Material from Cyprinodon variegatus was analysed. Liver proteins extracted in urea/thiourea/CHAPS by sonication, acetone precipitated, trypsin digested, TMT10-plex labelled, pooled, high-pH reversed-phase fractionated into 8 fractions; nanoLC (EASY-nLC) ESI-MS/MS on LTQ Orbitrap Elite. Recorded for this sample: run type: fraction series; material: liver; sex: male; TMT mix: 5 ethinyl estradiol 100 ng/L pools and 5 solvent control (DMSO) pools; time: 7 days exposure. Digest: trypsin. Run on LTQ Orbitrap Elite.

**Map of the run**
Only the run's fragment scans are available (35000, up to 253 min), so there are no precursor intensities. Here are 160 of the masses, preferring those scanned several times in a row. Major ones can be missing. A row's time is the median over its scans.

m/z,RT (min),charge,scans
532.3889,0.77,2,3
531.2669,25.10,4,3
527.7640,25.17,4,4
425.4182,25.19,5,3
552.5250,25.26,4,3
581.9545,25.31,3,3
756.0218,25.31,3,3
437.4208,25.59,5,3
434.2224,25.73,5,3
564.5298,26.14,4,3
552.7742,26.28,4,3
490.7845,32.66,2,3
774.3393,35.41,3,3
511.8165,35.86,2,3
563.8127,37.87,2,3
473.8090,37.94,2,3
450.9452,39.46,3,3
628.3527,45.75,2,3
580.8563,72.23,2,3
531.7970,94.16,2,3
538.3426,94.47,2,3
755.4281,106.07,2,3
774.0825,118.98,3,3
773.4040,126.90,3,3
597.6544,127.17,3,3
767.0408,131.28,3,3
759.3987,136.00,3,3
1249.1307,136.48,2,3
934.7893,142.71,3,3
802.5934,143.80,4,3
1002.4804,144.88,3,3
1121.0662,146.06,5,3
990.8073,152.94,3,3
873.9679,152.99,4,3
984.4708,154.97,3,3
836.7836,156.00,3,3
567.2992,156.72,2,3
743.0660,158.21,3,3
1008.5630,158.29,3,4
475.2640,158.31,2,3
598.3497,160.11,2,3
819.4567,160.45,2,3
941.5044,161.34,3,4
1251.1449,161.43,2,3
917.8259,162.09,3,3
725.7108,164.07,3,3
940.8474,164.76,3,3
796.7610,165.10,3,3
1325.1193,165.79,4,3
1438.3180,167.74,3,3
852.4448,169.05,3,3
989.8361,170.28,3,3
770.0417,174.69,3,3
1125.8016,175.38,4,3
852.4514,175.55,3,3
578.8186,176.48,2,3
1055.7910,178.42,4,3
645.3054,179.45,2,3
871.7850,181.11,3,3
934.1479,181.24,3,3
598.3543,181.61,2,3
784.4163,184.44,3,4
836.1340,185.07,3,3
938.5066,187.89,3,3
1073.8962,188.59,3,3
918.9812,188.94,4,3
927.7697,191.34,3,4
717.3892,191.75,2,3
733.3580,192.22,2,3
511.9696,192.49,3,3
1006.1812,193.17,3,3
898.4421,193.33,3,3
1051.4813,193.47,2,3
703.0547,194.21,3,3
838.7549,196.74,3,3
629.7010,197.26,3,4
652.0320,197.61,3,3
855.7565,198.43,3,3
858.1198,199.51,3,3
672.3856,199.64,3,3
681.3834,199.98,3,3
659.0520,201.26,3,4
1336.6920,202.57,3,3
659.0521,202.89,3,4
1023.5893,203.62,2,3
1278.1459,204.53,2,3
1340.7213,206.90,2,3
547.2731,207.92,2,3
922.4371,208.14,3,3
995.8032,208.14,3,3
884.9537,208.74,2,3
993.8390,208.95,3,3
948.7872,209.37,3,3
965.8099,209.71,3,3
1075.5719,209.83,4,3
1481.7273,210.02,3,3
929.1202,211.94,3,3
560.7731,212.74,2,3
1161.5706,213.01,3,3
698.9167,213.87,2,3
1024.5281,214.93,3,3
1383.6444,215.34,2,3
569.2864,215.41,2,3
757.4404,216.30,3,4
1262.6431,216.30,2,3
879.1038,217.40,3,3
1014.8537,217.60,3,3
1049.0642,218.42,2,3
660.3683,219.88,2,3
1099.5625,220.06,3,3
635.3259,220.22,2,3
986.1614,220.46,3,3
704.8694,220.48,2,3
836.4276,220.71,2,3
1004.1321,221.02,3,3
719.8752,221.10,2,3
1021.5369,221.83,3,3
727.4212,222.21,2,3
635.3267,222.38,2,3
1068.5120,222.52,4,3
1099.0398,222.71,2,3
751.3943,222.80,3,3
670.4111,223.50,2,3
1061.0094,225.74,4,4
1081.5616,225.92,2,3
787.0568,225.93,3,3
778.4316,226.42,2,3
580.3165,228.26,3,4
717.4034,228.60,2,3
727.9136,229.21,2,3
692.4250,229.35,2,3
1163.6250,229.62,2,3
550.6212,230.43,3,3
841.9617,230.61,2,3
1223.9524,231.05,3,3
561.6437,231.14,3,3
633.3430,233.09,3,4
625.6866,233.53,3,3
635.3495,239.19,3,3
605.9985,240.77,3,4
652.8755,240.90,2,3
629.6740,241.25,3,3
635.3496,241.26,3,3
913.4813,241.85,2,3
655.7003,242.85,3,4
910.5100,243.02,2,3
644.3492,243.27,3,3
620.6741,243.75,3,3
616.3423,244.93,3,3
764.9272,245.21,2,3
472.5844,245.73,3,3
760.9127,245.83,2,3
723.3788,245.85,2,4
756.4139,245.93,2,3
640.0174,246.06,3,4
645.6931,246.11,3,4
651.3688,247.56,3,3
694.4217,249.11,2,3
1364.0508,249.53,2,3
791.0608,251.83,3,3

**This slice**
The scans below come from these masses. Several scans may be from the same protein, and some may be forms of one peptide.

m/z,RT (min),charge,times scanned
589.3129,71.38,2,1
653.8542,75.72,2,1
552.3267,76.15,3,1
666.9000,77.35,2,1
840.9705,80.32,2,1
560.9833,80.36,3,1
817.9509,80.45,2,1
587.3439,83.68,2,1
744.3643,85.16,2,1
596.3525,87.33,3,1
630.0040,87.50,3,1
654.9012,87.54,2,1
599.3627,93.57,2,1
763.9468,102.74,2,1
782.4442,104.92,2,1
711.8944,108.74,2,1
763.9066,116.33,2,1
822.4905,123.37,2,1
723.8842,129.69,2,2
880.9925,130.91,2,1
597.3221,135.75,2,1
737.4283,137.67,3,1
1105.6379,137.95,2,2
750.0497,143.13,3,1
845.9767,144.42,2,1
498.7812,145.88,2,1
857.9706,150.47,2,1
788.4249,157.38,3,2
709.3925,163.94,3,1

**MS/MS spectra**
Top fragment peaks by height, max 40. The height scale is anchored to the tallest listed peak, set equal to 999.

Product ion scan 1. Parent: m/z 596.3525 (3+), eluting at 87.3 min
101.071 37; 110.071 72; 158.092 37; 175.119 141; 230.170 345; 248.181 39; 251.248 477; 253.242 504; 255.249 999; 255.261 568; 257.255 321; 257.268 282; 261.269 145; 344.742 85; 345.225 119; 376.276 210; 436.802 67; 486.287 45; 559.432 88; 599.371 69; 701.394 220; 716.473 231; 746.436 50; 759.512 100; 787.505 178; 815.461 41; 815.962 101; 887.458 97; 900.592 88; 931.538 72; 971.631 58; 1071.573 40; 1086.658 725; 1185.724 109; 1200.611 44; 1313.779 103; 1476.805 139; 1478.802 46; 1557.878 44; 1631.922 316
Likeliest peptide: [TMT6plex]-K[TMT6plex]EAIADVQEGIR - 0.99
Assigned peaks: 175.119 = y1 +R; 345.225 = y3 +GI; 701.394 = y6 +VQE; 887.458 = y8 +AD; 1071.573 = y10 +AI; 1200.611 = y11 +E; 716.473 = b2 +[TMT6plex]-K[TMT6plex]E; 787.505 = b3 +A; 900.592 = b4 +I; 971.631 = b5 +A; 1086.658 = b6 +D; 1185.724 = b7 +V; 1313.779 = b8 +Q; 158.092 = y1-NH3; 559.432 = a1; 759.512 = a3; 101.071 = imm. Q; 230.170 = tag ion

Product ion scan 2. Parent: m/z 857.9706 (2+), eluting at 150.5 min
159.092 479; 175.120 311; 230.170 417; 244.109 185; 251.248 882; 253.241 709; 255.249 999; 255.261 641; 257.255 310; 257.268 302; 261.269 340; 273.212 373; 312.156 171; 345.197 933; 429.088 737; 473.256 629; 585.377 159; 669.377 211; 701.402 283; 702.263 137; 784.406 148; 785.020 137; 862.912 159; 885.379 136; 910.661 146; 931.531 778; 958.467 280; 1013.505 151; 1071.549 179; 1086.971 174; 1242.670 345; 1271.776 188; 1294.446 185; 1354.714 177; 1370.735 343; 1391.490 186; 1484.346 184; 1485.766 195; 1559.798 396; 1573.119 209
Likeliest peptide: [TMT6plex]-DQPVDSSLIGWIR - 0.99
Assigned peaks: 175.120 = y1 +R; 931.531 = y8; 1242.670 = y11 +PVD; 1370.735 = y12 +Q; 345.197 = b1 +[TMT6plex]-D; 473.256 = b2 +Q; 669.377 = b4 +PV; 784.406 = b5 +D; 958.467 = b7 +SS; 1071.549 = b8 +L; 312.156 = PVD internal; 159.092 = imm. W; 230.170 = tag ion

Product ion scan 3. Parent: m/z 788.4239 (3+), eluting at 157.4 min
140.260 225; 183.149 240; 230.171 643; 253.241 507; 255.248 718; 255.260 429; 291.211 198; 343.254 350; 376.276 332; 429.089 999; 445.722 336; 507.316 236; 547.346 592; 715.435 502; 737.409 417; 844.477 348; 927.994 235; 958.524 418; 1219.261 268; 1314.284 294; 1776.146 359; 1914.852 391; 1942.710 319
Likeliest peptide: [TMT6plex]-IFGPAENEPLSLEETMK[TMT6plex] - 0.99
Assigned peaks: 376.276 = y1 +K[TMT6plex]; 507.316 = y2 +M; 737.409 = y4 +ET; 343.254 = b1 +[TMT6plex]-I; 547.346 = b3 +FG; 715.435 = b5 +PA; 844.477 = b6 +E; 958.524 = b7 +N; 230.171 = tag ion

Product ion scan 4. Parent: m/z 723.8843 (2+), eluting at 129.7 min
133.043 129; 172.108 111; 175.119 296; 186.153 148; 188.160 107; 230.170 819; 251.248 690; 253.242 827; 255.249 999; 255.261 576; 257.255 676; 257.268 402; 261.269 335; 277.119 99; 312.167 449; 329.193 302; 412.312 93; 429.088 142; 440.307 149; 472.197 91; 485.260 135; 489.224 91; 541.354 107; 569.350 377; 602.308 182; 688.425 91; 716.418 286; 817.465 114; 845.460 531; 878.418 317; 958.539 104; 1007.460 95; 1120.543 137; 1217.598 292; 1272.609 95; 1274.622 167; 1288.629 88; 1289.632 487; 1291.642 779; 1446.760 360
Likeliest peptide: [TMT6plex]-PLEFELC[Carbamidomethyl]PGR - 0.99
Assigned peaks: 175.119 = y1 +R; 329.193 = y3 +PG; 489.224 = y4 +C[Carbamidomethyl]; 602.308 = y5 +L; 878.418 = y7 +FE; 1007.460 = y8 +E; 1120.543 = y9 +L; 440.307 = b2 +[TMT6plex]-PL; 569.350 = b3 +E; 716.418 = b4 +F; 845.460 = b5 +E; 958.539 = b6 +L; 312.167 = y3-NH3; 472.197 = y4-NH3; 412.312 = a2; 541.354 = a3; 688.425 = a4; 817.465 = a5; 1446.760 = precursor; 133.043 = imm. C(cam); 230.170 = tag ion

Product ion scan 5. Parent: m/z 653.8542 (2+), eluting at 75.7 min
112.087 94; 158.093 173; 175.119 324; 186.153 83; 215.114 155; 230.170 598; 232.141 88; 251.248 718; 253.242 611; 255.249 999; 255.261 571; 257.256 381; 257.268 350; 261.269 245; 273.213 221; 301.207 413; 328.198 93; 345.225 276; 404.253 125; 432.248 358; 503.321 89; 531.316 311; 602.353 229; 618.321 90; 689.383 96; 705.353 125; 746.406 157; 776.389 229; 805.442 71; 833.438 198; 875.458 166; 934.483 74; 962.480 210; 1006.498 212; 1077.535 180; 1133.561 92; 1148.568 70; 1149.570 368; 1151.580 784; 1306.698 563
Likeliest peptide: [TMT6plex]-AMVASGSELGR - 0.99
Assigned peaks: 175.119 = y1 +R; 232.141 = y2 +G; 345.225 = y3 +L; 618.321 = y6 +GSE; 705.353 = y7 +S; 776.389 = y8 +A; 875.458 = y9 +V; 1006.498 = y10 +M; 301.207 = b1 +[TMT6plex]-A; 432.248 = b2 +M; 531.316 = b3 +V; 602.353 = b4 +A; 689.383 = b5 +S; 746.406 = b6 +G; 833.438 = b7 +S; 962.480 = b8 +E; 158.093 = y1-NH3; 215.114 = y2-NH3; 328.198 = y3-NH3; 273.213 = a1; 404.253 = a2; 503.321 = a3; 805.442 = a7; 934.483 = a8; 1306.698 = precursor; 112.087 = imm. R-NH3; 230.170 = tag ion

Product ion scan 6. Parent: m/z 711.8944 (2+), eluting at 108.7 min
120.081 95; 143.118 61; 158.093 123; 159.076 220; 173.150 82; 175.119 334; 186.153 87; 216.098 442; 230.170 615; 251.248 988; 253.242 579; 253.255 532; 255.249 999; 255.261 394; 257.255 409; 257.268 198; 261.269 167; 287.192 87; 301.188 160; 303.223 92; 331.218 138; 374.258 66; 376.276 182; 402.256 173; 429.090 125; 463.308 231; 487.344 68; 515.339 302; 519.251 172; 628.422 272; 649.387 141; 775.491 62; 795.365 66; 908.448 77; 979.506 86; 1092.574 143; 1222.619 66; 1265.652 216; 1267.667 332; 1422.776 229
Likeliest peptide: [TMT6plex]-TALIFEGTGER - 0.99
Assigned peaks: 175.119 = y1 +R; 519.251 = y5; 795.365 = y7 +FE; 908.448 = y8 +I; 1092.574 = y10 +AL; 331.218 = b1 +[TMT6plex]-T; 402.256 = b2 +A; 515.339 = b3 +L; 628.422 = b4 +I; 775.491 = b5 +F; 158.093 = y1-NH3; 303.223 = a1; 374.258 = a2; 487.344 = a3; 1422.776 = precursor; 216.098 = GTG internal; 120.081 = imm. F; 230.170 = tag ion

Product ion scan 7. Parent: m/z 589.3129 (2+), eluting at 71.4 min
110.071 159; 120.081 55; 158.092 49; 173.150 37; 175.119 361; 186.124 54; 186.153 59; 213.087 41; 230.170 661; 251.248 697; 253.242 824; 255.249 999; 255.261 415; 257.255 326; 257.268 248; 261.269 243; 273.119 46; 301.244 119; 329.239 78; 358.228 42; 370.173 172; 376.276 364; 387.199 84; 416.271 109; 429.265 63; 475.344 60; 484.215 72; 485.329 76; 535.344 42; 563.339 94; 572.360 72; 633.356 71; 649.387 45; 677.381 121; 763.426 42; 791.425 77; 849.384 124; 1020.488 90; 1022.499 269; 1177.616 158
Likeliest peptide: [TMT6plex]-VSFNNPDR - 0.99
Assigned peaks: 175.119 = y1 +R; 387.199 = y3 +PD; 849.384 = y7; 329.239 = b1 +[TMT6plex]-V; 416.271 = b2 +S; 563.339 = b3 +F; 677.381 = b4 +N; 791.425 = b5 +N; 158.092 = y1-NH3; 273.119 = y2-NH3; 370.173 = y3-NH3; 484.215 = y4-NH3; 301.244 = a1; 535.344 = a3; 649.387 = a4; 763.426 = a5; 1177.616 = precursor; 120.081 = imm. F; 230.170 = tag ion

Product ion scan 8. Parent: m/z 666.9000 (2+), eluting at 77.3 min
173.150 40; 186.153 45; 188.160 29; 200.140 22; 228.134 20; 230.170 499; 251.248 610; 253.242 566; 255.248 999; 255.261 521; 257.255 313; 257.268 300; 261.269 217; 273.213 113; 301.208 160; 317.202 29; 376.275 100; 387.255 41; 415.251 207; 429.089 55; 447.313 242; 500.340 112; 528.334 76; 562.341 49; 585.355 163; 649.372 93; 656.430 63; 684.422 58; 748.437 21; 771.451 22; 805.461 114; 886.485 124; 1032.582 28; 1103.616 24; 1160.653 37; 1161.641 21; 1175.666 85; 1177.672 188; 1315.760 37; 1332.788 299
Likeliest peptide: [TMT6plex]-ANLGVSDAK[TMT6plex] - 0.99
Assigned peaks: 376.275 = y1 +K[TMT6plex]; 447.313 = y2 +A; 562.341 = y3 +D; 649.372 = y4 +S; 748.437 = y5 +V; 805.461 = y6 +G; 1032.582 = y8 +NL; 301.208 = b1 +[TMT6plex]-A; 415.251 = b2 +N; 528.334 = b3 +L; 585.355 = b4 +G; 684.422 = b5 +V; 771.451 = b6 +S; 886.485 = b7 +D; 273.213 = a1; 387.255 = a2; 500.340 = a3; 656.430 = a5; 1332.788 = precursor; 230.170 = tag ion

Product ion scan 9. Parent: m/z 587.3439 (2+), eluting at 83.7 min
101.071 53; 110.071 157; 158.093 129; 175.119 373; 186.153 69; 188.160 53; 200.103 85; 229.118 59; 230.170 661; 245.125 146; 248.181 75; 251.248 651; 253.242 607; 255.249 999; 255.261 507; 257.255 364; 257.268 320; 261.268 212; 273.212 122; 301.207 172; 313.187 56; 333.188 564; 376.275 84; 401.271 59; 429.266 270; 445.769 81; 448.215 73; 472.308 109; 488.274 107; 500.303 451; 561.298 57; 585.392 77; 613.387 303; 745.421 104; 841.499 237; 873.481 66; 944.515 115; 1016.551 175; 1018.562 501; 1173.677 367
Likeliest peptide: [TMT6plex]-AQAILDASR - 0.99
Assigned peaks: 175.119 = y1 +R; 333.188 = y3 +AS; 448.215 = y4 +D; 561.298 = y5 +L; 745.421 = y7 +AI; 873.481 = y8 +Q; 301.207 = b1 +[TMT6plex]-A; 429.266 = b2 +Q; 500.303 = b3 +A; 613.387 = b4 +I; 841.499 = b6 +LD; 158.093 = y1-NH3; 245.125 = y2-NH3; 273.212 = a1; 401.271 = a2; 472.308 = a3; 585.392 = a4; 1173.677 = precursor; 313.187 = QAI internal; 101.071 = imm. Q; 230.170 = tag ion

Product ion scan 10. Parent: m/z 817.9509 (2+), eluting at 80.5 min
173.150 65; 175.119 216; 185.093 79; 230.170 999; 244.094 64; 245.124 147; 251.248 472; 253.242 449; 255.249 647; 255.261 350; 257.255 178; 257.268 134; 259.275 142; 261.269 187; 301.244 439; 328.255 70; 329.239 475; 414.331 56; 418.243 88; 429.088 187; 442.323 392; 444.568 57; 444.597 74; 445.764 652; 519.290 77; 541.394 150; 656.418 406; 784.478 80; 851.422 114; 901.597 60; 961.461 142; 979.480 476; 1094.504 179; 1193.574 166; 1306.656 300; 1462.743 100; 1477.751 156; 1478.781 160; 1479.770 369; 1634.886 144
Likeliest peptide: [TMT6plex]-VLVDQSSGTTGVSR - 0.99
Assigned peaks: 175.119 = y1 +R; 418.243 = y4 +GVS; 519.290 = y5 +T; 851.422 = y9; 979.480 = y10 +Q; 1094.504 = y11 +D; 1193.574 = y12 +V; 1306.656 = y13 +L; 329.239 = b1 +[TMT6plex]-V; 442.323 = b2 +L; 541.394 = b3 +V; 656.418 = b4 +D; 784.478 = b5 +Q; 245.124 = y2-NH3; 961.461 = y10-H2O; 301.244 = a1; 414.331 = a2; 1634.886 = precursor; 244.094 = DQ internal; 230.170 = tag ion

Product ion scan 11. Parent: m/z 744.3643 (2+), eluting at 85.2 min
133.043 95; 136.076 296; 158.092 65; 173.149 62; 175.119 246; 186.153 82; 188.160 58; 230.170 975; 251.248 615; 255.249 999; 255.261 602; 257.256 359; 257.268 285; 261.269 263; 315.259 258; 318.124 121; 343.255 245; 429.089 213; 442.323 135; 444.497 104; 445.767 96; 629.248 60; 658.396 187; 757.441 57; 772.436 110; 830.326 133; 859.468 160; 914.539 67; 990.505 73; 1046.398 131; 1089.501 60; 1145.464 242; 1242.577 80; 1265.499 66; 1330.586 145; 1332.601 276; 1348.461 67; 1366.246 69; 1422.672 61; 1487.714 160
Likeliest peptide: [TMT6plex]-IVSENSMYC[Carbamidomethyl]R - 0.99
Assigned peaks: 175.119 = y1 +R; 629.248 = y4 +MYC[Carbamidomethyl]; 830.326 = y6 +NS; 1046.398 = y8 +SE; 1145.464 = y9 +V; 343.255 = b1 +[TMT6plex]-I; 442.323 = b2 +V; 658.396 = b4 +SE; 772.436 = b5 +N; 859.468 = b6 +S; 990.505 = b7 +M; 158.092 = y1-NH3; 318.124 = y2-NH3; 315.259 = a1; 1487.714 = precursor; 133.043 = imm. C(cam); 136.076 = imm. Y; 230.170 = tag ion

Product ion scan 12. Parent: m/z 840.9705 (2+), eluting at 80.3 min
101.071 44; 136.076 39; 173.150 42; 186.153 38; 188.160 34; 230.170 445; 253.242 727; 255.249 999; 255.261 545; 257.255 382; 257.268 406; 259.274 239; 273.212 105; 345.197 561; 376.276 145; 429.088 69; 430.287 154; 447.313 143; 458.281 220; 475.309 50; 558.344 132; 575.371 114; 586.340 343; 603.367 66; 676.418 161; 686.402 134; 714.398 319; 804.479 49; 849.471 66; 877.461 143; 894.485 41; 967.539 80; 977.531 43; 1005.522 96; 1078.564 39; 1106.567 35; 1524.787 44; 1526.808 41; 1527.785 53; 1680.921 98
Likeliest peptide: [TMT6plex]-DLQQYQTQAK[TMT6plex] - 0.99
Assigned peaks: 376.276 = y1 +K[TMT6plex]; 447.313 = y2 +A; 575.371 = y3 +Q; 676.418 = y4 +T; 804.479 = y5 +Q; 967.539 = y6 +Y; 345.197 = b1 +[TMT6plex]-D; 458.281 = b2 +L; 586.340 = b3 +Q; 714.398 = b4 +Q; 877.461 = b5 +Y; 1005.522 = b6 +Q; 1106.567 = b7 +T; 1078.564 = y7-NH3; 430.287 = a2; 558.344 = a3; 686.402 = a4; 849.471 = a5; 977.531 = a6; 101.071 = imm. Q; 136.076 = imm. Y; 230.170 = tag ion

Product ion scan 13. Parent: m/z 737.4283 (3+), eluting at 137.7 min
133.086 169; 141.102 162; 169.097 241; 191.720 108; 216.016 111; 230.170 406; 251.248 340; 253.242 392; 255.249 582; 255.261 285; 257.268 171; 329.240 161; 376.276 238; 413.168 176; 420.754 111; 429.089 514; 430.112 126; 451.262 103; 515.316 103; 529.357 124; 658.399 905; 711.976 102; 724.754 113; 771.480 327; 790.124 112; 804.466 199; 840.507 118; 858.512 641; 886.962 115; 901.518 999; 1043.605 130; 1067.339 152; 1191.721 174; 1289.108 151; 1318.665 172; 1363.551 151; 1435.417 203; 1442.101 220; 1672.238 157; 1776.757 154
Likeliest peptide: [TMT6plex]-VSLELSPSPAVPGEEIK[TMT6plex] - 0.99
Assigned peaks: 376.276 = y1 +K[TMT6plex]; 804.466 = y5; 901.518 = y6 +P; 451.262 = y6²⁺; 329.240 = b1 +[TMT6plex]-V; 529.357 = b3 +SL; 658.399 = b4 +E; 771.480 = b5 +L; 858.512 = b6 +S; 840.507 = b6-H2O; 413.168 = PGEE internal; 230.170 = tag ion

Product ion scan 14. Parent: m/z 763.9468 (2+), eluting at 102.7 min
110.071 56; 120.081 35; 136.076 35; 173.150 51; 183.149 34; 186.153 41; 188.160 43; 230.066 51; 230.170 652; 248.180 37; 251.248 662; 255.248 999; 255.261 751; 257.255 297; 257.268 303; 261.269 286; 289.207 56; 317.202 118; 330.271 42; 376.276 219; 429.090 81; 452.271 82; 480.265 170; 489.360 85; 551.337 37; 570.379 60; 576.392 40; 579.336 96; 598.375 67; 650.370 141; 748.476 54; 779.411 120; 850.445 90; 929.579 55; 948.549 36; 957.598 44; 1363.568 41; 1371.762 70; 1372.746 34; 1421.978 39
Likeliest peptide: [TMT6plex]-SYVAEATSLK[TMT6plex] - 0.99
Assigned peaks: 376.276 = y1 +K[TMT6plex]; 489.360 = y2 +L; 576.392 = y3 +S; 748.476 = y5 +AT; 948.549 = y7 +AE; 317.202 = b1 +[TMT6plex]-S; 480.265 = b2 +Y; 579.336 = b3 +V; 650.370 = b4 +A; 779.411 = b5 +E; 850.445 = b6 +A; 289.207 = a1; 452.271 = a2; 551.337 = a3; 136.076 = imm. Y; 230.170 = tag ion

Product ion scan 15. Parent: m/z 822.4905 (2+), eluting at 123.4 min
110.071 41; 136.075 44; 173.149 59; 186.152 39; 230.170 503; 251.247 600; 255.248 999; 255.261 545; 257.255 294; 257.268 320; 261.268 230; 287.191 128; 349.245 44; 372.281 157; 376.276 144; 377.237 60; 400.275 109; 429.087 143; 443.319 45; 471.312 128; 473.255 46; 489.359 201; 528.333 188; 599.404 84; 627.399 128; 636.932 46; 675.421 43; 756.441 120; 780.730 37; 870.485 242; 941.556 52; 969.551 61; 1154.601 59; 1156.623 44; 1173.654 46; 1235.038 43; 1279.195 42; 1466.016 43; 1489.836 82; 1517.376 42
Likeliest peptide: [TMT6plex]-GLAGVENVADLK[TMT6plex] - 0.99
Assigned peaks: 376.276 = y1 +K[TMT6plex]; 489.359 = y2 +L; 675.421 = y4 +AD; 1173.654 = y9; 287.191 = b1 +[TMT6plex]-G; 400.275 = b2 +L; 471.312 = b3 +A; 528.333 = b4 +G; 627.399 = b5 +V; 756.441 = b6 +E; 870.485 = b7 +N; 969.551 = b8 +V; 1156.623 = y9-NH3; 372.281 = a2; 443.319 = a3; 599.404 = a5; 941.556 = a8; 230.170 = tag ion

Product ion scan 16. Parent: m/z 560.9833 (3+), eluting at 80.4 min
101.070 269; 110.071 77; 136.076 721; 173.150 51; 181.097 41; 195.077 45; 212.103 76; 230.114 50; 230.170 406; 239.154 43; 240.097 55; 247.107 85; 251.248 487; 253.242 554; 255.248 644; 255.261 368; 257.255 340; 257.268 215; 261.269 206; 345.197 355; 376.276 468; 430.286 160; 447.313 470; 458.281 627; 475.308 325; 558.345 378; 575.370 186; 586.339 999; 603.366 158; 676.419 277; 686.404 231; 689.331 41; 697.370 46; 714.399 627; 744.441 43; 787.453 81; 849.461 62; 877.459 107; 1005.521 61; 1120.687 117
Same neutral mass as scan 12, at another charge and at about the same time. The peaks in common include scan 12's b3, b4, b5, b6, y1, y2, y3 and y4.
Likeliest peptide: [TMT6plex]-DLQQYQTQAK[TMT6plex] - 0.99
Assigned peaks: 376.276 = y1 +K[TMT6plex]; 447.313 = y2 +A; 575.370 = y3 +Q; 676.419 = y4 +T; 345.197 = b1 +[TMT6plex]-D; 458.281 = b2 +L; 586.339 = b3 +Q; 714.399 = b4 +Q; 877.459 = b5 +Y; 1005.521 = b6 +Q; 787.453 = y5-NH3; 697.370 = b4-NH3; 430.286 = a2; 558.345 = a3; 686.404 = a4; 849.461 = a5; 212.103 = QT-H2O internal; 230.114 = QT internal; 101.070 = imm. Q; 136.076 = imm. Y; 230.170 = tag ion

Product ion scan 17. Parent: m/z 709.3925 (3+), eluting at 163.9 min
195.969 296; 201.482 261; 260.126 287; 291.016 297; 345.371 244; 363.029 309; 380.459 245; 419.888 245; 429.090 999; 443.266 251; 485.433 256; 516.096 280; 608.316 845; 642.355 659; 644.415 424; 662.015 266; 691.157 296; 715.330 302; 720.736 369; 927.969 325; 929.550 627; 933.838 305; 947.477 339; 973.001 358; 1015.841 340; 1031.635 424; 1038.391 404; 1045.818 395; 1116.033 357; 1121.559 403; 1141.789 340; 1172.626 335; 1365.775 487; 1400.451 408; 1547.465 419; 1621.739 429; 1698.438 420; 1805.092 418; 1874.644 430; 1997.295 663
Likeliest peptide: [TMT6plex]-LITSIGDIVNNDPVVGDR - 0.60
Assigned peaks: 642.355 = y6; 644.415 = b4; 929.550 = b7 +IGD

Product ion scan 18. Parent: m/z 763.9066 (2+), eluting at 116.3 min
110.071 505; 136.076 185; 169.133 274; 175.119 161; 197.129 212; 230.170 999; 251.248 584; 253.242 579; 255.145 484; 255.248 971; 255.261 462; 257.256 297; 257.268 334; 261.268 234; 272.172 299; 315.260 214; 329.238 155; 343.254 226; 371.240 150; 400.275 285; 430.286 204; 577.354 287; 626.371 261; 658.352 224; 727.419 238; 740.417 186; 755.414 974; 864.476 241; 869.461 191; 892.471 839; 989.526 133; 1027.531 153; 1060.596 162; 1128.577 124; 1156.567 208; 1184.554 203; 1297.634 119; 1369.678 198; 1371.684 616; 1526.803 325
Likeliest peptide: [TMT6plex]-LSFYETGEVPR - 0.99
Assigned peaks: 175.119 = y1 +R; 272.172 = y2 +P; 371.240 = y3 +V; 658.352 = y6 +TGE; 1184.554 = y10; 343.254 = b1 +[TMT6plex]-L; 430.286 = b2 +S; 577.354 = b3 +F; 740.417 = b4 +Y; 869.461 = b5 +E; 1027.531 = b7 +TG; 1156.567 = b8 +E; 255.145 = y2-NH3; 315.260 = a1; 1128.577 = a8; 1526.803 = precursor; 136.076 = imm. Y; 230.170 = tag ion

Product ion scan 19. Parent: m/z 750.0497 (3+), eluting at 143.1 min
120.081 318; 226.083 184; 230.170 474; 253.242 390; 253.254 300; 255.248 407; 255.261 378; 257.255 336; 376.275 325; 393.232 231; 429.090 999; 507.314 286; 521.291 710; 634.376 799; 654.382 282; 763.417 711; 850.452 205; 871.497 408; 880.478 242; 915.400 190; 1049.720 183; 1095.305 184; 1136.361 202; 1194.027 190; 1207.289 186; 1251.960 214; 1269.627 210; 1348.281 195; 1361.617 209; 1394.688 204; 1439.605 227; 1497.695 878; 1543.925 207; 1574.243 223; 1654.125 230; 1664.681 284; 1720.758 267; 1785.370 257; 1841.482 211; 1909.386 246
Likeliest peptide: [TMT6plex]-YQLESQENFEPFMK[TMT6plex] - 0.99
Assigned peaks: 376.275 = y1 +K[TMT6plex]; 507.314 = y2 +M; 654.382 = y3 +F; 880.478 = y5 +EP; 393.232 = b1 +[TMT6plex]-Y; 521.291 = b2 +Q; 634.376 = b3 +L; 763.417 = b4 +E; 850.452 = b5 +S; 1497.695 = b10; 120.081 = imm. F; 230.170 = tag ion

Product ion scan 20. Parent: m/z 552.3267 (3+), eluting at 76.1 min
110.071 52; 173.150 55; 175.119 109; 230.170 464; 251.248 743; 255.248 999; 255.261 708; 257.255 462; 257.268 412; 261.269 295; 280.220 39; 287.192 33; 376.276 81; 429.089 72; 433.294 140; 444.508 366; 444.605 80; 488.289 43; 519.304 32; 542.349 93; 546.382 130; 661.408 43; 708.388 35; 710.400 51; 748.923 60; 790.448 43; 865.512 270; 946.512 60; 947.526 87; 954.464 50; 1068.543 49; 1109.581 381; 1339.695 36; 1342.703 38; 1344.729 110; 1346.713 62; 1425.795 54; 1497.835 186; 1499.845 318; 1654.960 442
Likeliest peptide: [TMT6plex]-K[TMT6plex]YDEDLGK[TMT6plex] - 0.90
Assigned peaks: 376.276 = y1 +K[TMT6plex]; 433.294 = y2 +G; 546.382 = y3 +L; 661.408 = y4 +D; 790.448 = y5 +E; 1068.543 = y7 +YD; 865.512 = b3 +[TMT6plex]-K[TMT6plex]YD; 1109.581 = b5 +ED; 1654.960 = precursor; 230.170 = tag ion

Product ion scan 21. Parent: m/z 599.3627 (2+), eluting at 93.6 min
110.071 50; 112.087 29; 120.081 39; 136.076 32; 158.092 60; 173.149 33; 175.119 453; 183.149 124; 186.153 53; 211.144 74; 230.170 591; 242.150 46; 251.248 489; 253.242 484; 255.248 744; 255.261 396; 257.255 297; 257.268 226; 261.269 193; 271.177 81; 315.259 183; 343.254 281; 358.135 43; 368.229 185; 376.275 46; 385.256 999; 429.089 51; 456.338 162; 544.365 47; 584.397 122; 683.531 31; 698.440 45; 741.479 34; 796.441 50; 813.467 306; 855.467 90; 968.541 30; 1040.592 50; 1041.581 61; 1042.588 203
Likeliest peptide: [TMT6plex]-IIQNDPLR - 0.99
Assigned peaks: 175.119 = y1 +R; 385.256 = y3 +PL; 855.467 = y7; 343.254 = b1 +[TMT6plex]-I; 456.338 = b2 +I; 584.397 = b3 +Q; 698.440 = b4 +N; 813.467 = b5 +D; 158.092 = y1-NH3; 271.177 = y2-NH3; 368.229 = y3-NH3; 796.441 = b5-NH3; 315.259 = a1; 183.149 = PL-CO internal; 211.144 = PL internal; 242.150 = IQ internal; 358.135 = QND internal; 112.087 = imm. R-NH3; 230.170 = tag ion

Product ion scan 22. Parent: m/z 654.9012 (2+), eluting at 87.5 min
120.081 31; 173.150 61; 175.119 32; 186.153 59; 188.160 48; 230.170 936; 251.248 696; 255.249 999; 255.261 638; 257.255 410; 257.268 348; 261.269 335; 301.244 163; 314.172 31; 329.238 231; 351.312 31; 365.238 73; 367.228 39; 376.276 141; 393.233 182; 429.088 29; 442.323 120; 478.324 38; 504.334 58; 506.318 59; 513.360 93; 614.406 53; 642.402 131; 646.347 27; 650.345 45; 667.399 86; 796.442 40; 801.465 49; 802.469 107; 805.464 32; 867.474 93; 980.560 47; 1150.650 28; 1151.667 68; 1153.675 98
Likeliest peptide: [TMT6plex]-VIAEYQK[TMT6plex] - 0.99
Assigned peaks: 376.276 = y1 +K[TMT6plex]; 504.334 = y2 +Q; 667.399 = y3 +Y; 796.442 = y4 +E; 867.474 = y5 +A; 980.560 = y6 +I; 329.238 = b1 +[TMT6plex]-V; 442.323 = b2 +I; 513.360 = b3 +A; 642.402 = b4 +E; 805.464 = b5 +Y; 301.244 = a1; 614.406 = a4; 230.170 = tag ion

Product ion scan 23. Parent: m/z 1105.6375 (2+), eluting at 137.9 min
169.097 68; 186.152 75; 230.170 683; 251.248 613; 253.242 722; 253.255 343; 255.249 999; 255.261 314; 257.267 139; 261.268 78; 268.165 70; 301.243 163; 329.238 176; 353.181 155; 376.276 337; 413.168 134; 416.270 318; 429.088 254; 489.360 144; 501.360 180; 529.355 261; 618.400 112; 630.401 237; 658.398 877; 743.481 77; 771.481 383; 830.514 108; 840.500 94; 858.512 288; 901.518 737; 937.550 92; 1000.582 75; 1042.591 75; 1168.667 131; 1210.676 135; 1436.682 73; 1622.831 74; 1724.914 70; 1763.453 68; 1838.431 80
Same neutral mass as scan 13, in a different charge state and at about the same time. Recurring here: that scan's b1, b3, b4, b5, b6, y1 and y6.
Likeliest peptide: [TMT6plex]-VSLELSPSPAVPGEEIK[TMT6plex] - 0.99
Assigned peaks: 376.276 = y1 +K[TMT6plex]; 489.360 = y2 +I; 618.400 = y3 +E; 901.518 = y6 +PGE; 1000.582 = y7 +V; 1168.667 = y9 +PA; 329.238 = b1 +[TMT6plex]-V; 416.270 = b2 +S; 529.355 = b3 +L; 658.398 = b4 +E; 771.481 = b5 +L; 858.512 = b6 +S; 1042.591 = b8 +PS; 1210.676 = b10 +PA; 840.500 = b6-H2O; 937.550 = b7-H2O; 301.243 = a1; 501.360 = a3; 630.401 = a4; 743.481 = a5; 830.514 = a6; 169.097 = PA internal; 268.165 = PAV internal; 353.181 = PSPA internal; 413.168 = PGEE internal; 230.170 = tag ion

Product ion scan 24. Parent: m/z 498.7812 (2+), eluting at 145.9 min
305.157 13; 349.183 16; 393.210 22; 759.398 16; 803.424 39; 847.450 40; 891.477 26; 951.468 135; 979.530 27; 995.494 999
Likeliest peptide: no confident match

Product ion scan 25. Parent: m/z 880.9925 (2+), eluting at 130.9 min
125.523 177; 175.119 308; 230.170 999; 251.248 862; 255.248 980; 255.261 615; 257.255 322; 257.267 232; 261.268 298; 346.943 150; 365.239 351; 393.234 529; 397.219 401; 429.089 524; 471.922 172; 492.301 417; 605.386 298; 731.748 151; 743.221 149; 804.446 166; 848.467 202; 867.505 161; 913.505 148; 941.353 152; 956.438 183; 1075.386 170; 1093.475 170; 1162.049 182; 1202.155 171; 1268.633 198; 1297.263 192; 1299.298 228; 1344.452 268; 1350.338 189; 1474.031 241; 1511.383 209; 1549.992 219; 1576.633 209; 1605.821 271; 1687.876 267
Likeliest peptide: [TMT6plex]-YVLNEELSGLPAAR - 0.80
Assigned peaks: 175.119 = y1 +R; 913.505 = y9; 393.234 = b1 +[TMT6plex]-Y; 492.301 = b2 +V; 605.386 = b3 +L; 848.467 = b5 +NE; 397.219 = y4-NH3; 365.239 = a1; 230.170 = tag ion

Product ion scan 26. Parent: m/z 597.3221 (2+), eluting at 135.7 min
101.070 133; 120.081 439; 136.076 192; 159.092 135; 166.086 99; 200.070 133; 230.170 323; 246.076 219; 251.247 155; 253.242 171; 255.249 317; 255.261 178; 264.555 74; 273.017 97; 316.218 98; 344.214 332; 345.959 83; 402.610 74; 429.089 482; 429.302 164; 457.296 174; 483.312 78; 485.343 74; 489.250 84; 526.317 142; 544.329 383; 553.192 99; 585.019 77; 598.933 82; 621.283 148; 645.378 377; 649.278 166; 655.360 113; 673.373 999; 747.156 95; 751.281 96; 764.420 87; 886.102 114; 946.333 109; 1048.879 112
Likeliest peptide: [TMT6plex]-NISELQNF - 0.60
Assigned peaks: 166.086 = y1 +F; 344.214 = b1 +[TMT6plex]-N; 457.296 = b2 +I; 544.329 = b3 +S; 673.373 = b4 +E; 526.317 = b3-H2O; 655.360 = b4-H2O; 316.218 = a1; 429.302 = a2; 645.378 = a4; 101.070 = imm. Q; 120.081 = imm. F; 230.170 = tag ion

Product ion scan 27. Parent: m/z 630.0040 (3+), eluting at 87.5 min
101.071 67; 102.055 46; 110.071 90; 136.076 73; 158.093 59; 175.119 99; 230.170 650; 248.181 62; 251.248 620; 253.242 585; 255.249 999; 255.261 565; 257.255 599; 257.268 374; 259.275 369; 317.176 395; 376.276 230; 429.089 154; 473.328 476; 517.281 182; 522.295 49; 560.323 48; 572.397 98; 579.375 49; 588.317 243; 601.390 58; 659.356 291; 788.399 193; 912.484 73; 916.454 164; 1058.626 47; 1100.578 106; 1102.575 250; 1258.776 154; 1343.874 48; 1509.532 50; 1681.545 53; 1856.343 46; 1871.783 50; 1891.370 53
Likeliest peptide: [TMT6plex]-DTAAAEQWNAQPK[TMT6plex] - 0.99
Assigned peaks: 376.276 = y1 +K[TMT6plex]; 473.328 = y2 +P; 601.390 = y3 +Q; 517.281 = b3 +[TMT6plex]-DTA; 588.317 = b4 +A; 659.356 = b5 +A; 788.399 = b6 +E; 916.454 = b7 +Q; 560.323 = a4; 101.071 = imm. Q; 102.055 = imm. E; 230.170 = tag ion

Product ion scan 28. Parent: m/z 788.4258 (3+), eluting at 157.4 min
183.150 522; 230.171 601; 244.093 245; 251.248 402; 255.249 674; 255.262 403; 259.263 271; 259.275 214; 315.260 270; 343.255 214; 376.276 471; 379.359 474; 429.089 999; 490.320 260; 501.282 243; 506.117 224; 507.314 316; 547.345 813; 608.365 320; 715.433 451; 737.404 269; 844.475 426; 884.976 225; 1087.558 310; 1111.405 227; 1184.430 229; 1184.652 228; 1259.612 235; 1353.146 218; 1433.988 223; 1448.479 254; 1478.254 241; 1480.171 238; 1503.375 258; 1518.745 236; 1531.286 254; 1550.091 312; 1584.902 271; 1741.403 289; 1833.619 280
Same precursor as scan 3 and at about the same time. Recurring here: that scan's b1, b3, b5, b6, y1, y2 and y4.
Likeliest peptide: [TMT6plex]-IFGPAENEPLSLEETMK[TMT6plex] - 0.99
Assigned peaks: 376.276 = y1 +K[TMT6plex]; 507.314 = y2 +M; 608.365 = y3 +T; 737.404 = y4 +E; 343.255 = b1 +[TMT6plex]-I; 490.320 = b2 +F; 547.345 = b3 +G; 715.433 = b5 +PA; 844.475 = b6 +E; 1087.558 = b8 +NE; 315.260 = a1; 230.171 = tag ion

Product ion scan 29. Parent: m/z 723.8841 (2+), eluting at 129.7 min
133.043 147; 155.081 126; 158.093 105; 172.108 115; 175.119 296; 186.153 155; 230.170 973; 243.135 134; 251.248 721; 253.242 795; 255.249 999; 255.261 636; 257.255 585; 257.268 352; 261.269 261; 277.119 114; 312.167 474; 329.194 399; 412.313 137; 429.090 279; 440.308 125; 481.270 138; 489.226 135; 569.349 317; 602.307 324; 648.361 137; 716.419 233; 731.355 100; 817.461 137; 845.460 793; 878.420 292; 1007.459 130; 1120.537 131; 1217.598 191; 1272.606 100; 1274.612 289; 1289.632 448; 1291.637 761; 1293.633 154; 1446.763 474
The same precursor as scan 4 and at about the same time. Recurring here: scan 4's b5, y1, y3, y4, y5, y7, y8 and y9.
Likeliest peptide: [TMT6plex]-PLEFELC[Carbamidomethyl]PGR - 0.99
Assigned peaks: 175.119 = y1 +R; 329.194 = y3 +PG; 489.226 = y4 +C[Carbamidomethyl]; 602.307 = y5 +L; 731.355 = y6 +E; 878.420 = y7 +F; 1007.459 = y8 +E; 1120.537 = y9 +L; 440.308 = b2 +[TMT6plex]-PL; 569.349 = b3 +E; 716.419 = b4 +F; 845.460 = b5 +E; 158.093 = y1-NH3; 312.167 = y3-NH3; 412.313 = a2; 817.461 = a5; 1446.763 = precursor; 133.043 = imm. C(cam); 230.170 = tag ion

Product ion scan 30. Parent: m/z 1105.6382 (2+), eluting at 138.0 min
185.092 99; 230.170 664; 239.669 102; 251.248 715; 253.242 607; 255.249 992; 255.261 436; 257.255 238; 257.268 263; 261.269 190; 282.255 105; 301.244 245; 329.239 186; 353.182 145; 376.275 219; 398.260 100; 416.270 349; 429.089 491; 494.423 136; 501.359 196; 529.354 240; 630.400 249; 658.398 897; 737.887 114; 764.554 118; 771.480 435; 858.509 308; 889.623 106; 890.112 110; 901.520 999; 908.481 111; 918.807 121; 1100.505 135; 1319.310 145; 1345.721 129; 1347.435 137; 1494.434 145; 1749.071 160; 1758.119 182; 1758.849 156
Same neutral mass as scan 13, at another charge and at about the same time. Shared peaks include that scan's b1, b3, b4, b5, b6, y1 and y6.
Likeliest peptide: [TMT6plex]-VSLELSPSPAVPGEEIK[TMT6plex] - 0.99
Assigned peaks: 376.275 = y1 +K[TMT6plex]; 901.520 = y6; 329.239 = b1 +[TMT6plex]-V; 416.270 = b2 +S; 529.354 = b3 +L; 658.398 = b4 +E; 771.480 = b5 +L; 858.509 = b6 +S; 398.260 = b2-H2O; 301.244 = a1; 501.359 = a3; 630.400 = a4; 353.182 = PSPA internal; 230.170 = tag ion

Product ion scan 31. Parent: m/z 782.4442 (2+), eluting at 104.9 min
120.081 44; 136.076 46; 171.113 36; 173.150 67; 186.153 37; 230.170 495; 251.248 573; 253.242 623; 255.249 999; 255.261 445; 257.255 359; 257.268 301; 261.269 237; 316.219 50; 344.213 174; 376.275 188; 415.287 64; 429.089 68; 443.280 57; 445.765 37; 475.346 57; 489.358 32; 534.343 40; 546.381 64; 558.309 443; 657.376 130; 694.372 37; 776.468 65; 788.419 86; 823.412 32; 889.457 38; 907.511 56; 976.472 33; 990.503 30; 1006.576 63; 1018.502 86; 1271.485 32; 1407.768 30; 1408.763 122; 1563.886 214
Likeliest peptide: [TMT6plex]-NVDVMTEAVK[TMT6plex] - 0.99
Assigned peaks: 376.275 = y1 +K[TMT6plex]; 475.346 = y2 +V; 546.381 = y3 +A; 776.468 = y5 +TE; 907.511 = y6 +M; 1006.576 = y7 +V; 344.213 = b1 +[TMT6plex]-N; 443.280 = b2 +V; 558.309 = b3 +D; 657.376 = b4 +V; 788.419 = b5 +M; 889.457 = b6 +T; 1018.502 = b7 +E; 316.219 = a1; 415.287 = a2; 1563.886 = precursor; 230.170 = tag ion

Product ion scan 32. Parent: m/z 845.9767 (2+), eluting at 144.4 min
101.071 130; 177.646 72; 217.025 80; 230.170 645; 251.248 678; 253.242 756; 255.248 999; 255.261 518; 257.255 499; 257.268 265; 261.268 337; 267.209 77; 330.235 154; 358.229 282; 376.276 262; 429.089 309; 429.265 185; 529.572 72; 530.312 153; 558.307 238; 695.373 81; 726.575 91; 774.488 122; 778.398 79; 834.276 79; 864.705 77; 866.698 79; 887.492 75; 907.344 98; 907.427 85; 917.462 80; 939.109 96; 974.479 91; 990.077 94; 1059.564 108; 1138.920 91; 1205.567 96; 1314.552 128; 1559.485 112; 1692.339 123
Likeliest peptide: [TMT6plex]-QAEMLDGLLDK[TMT6plex] - 0.99
Assigned peaks: 376.276 = y1 +K[TMT6plex]; 774.488 = y5; 358.229 = b1 +[TMT6plex]-Q; 429.265 = b2 +A; 558.307 = b3 +E; 917.462 = b6 +MLD; 974.479 = b7 +G; 330.235 = a1; 530.312 = a3; 101.071 = imm. Q; 230.170 = tag ion

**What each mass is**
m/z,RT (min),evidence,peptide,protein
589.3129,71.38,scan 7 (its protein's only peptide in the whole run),[TMT6plex]-VSFNNPDR,UV excision repair protein RAD23 (A0A3Q2EG78) (rests on one peptide)
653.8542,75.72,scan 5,[TMT6plex]-AMVASGSELGR,AK2
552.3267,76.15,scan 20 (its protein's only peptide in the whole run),[TMT6plex]-K[TMT6plex]YDEDLGK[TMT6plex],Spermatogenesis associated serine rich 2 (A0A3Q2CS62) (rests on one peptide)
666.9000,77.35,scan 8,[TMT6plex]-ANLGVSDAK[TMT6plex],Nucleolar protein 56 (A0A3Q2G0J5)
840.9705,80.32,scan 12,[TMT6plex]-DLQQYQTQAK[TMT6plex],"SEC22 homolog B, vesicle trafficking protein b (A0A3Q2FZA3)"
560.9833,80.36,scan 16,[TMT6plex]-DLQQYQTQAK[TMT6plex],"SEC22 homolog B, vesicle trafficking protein b (A0A3Q2FZA3)"
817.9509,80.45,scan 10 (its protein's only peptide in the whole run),[TMT6plex]-VLVDQSSGTTGVSR,ELAV-like protein (A0A3Q2D760) (rests on one peptide)
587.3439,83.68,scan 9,[TMT6plex]-AQAILDASR,Nucleolar protein 56 (A0A3Q2G0J5)
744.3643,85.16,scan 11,[TMT6plex]-IVSENSMYC[Carbamidomethyl]R,Nucleolar protein 56 (A0A3Q2G0J5)
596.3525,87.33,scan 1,[TMT6plex]-K[TMT6plex]EAIADVQEGIR,AK2
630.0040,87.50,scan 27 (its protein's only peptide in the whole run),[TMT6plex]-DTAAAEQWNAQPK[TMT6plex],Zona pellucida sperm-binding protein 4 (A0A3Q2FKU6) (rests on one peptide)
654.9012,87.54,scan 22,[TMT6plex]-VIAEYQK[TMT6plex],N-acetylneuraminate-9-phosphate synthase (A0A3Q2EFL1)
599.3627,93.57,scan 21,[TMT6plex]-IIQNDPLR,Arachidonate--CoA ligase (A0A3Q2CUZ2)
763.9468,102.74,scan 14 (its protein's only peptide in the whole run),[TMT6plex]-SYVAEATSLK[TMT6plex],Major facilitator superfamily domain containing 8 (A0A3Q2CDI7) (rests on one peptide)
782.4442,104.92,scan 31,[TMT6plex]-NVDVMTEAVK[TMT6plex],Nucleolar protein 56 (A0A3Q2G0J5)
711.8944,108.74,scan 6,[TMT6plex]-TALIFEGTGER,Arachidonate--CoA ligase (A0A3Q2CUZ2)
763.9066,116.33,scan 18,[TMT6plex]-LSFYETGEVPR,Nucleolar protein 56 (A0A3Q2G0J5)
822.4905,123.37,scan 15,[TMT6plex]-GLAGVENVADLK[TMT6plex],"Alpha-1,4 glucan phosphorylase (A0A3Q2DNK6)"
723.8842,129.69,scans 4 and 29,[TMT6plex]-PLEFELC[Carbamidomethyl]PGR,N-acetylneuraminate-9-phosphate synthase (A0A3Q2EFL1)
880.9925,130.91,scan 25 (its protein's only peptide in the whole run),[TMT6plex]-YVLNEELSGLPAAR (uncertain),"Fatty acyl-CoA reductase (A0A3Q2DK15), if the peptide is right (rests on one peptide)"
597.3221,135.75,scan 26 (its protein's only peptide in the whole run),[TMT6plex]-NISELQNF (uncertain),"Acetoacetyl-CoA synthetase (A0A3Q2CVV0), if the peptide is right (rests on one peptide)"
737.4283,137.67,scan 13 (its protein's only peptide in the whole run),[TMT6plex]-VSLELSPSPAVPGEEIK[TMT6plex],Alpha-2-macroglobulin-P-like (A0A3Q2EBV8) (rests on one peptide)
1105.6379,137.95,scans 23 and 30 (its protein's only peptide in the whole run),[TMT6plex]-VSLELSPSPAVPGEEIK[TMT6plex],Alpha-2-macroglobulin-P-like (A0A3Q2EBV8) (rests on one peptide)
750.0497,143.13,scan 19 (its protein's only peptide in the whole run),[TMT6plex]-YQLESQENFEPFMK[TMT6plex],"Fatty acid-binding protein, liver-type (A0A3Q2DFZ8) (rests on one peptide)"
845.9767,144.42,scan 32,[TMT6plex]-QAEMLDGLLDK[TMT6plex],AK2
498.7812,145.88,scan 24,unknown,-
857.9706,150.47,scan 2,[TMT6plex]-DQPVDSSLIGWIR,"5-oxoprolinase, ATP-hydrolysing (A0A3Q2DXQ3)"
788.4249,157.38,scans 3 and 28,[TMT6plex]-IFGPAENEPLSLEETMK[TMT6plex],"5-oxoprolinase, ATP-hydrolysing (A0A3Q2DXQ3)"
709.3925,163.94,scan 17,[TMT6plex]-LITSIGDIVNNDPVVGDR (uncertain),"Alpha-1,4 glucan phosphorylase (A0A3Q2DNK6), if the peptide is right"

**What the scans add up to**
- Scans 1, 5 and 32: 3 peptides of Adenylate kinase 2, mitochondrial (AK2, A0A3Q2DCP3). These scans cover residues 8-19, 54-64 and 109-119 of its 243 residues.
- Scans 2, 3 and 28: 2 peptides of 5-oxoprolinase, ATP-hydrolysing (A0A3Q2DXQ3). These scans cover residues 66-78 and 414-430 of its 1311 residues.
- Scans 4, 22 and 29: 2 peptides of N-acetylneuraminate-9-phosphate synthase (A0A3Q2EFL1). These scans cover residues 2-11 and 199-205 of its 359 residues.
- Scans 6 and 21: 2 peptides of Arachidonate--CoA ligase (A0A3Q2CUZ2). These scans cover residues 91-101 and 451-458 of its 643 residues.
- Scans 8, 9, 11, 18 and 31: 5 peptides of Nucleolar protein 56 (A0A3Q2G0J5). These scans cover residues 116-124, 228-237, 266-274, 430-440 and 442-451 of its 586 residues.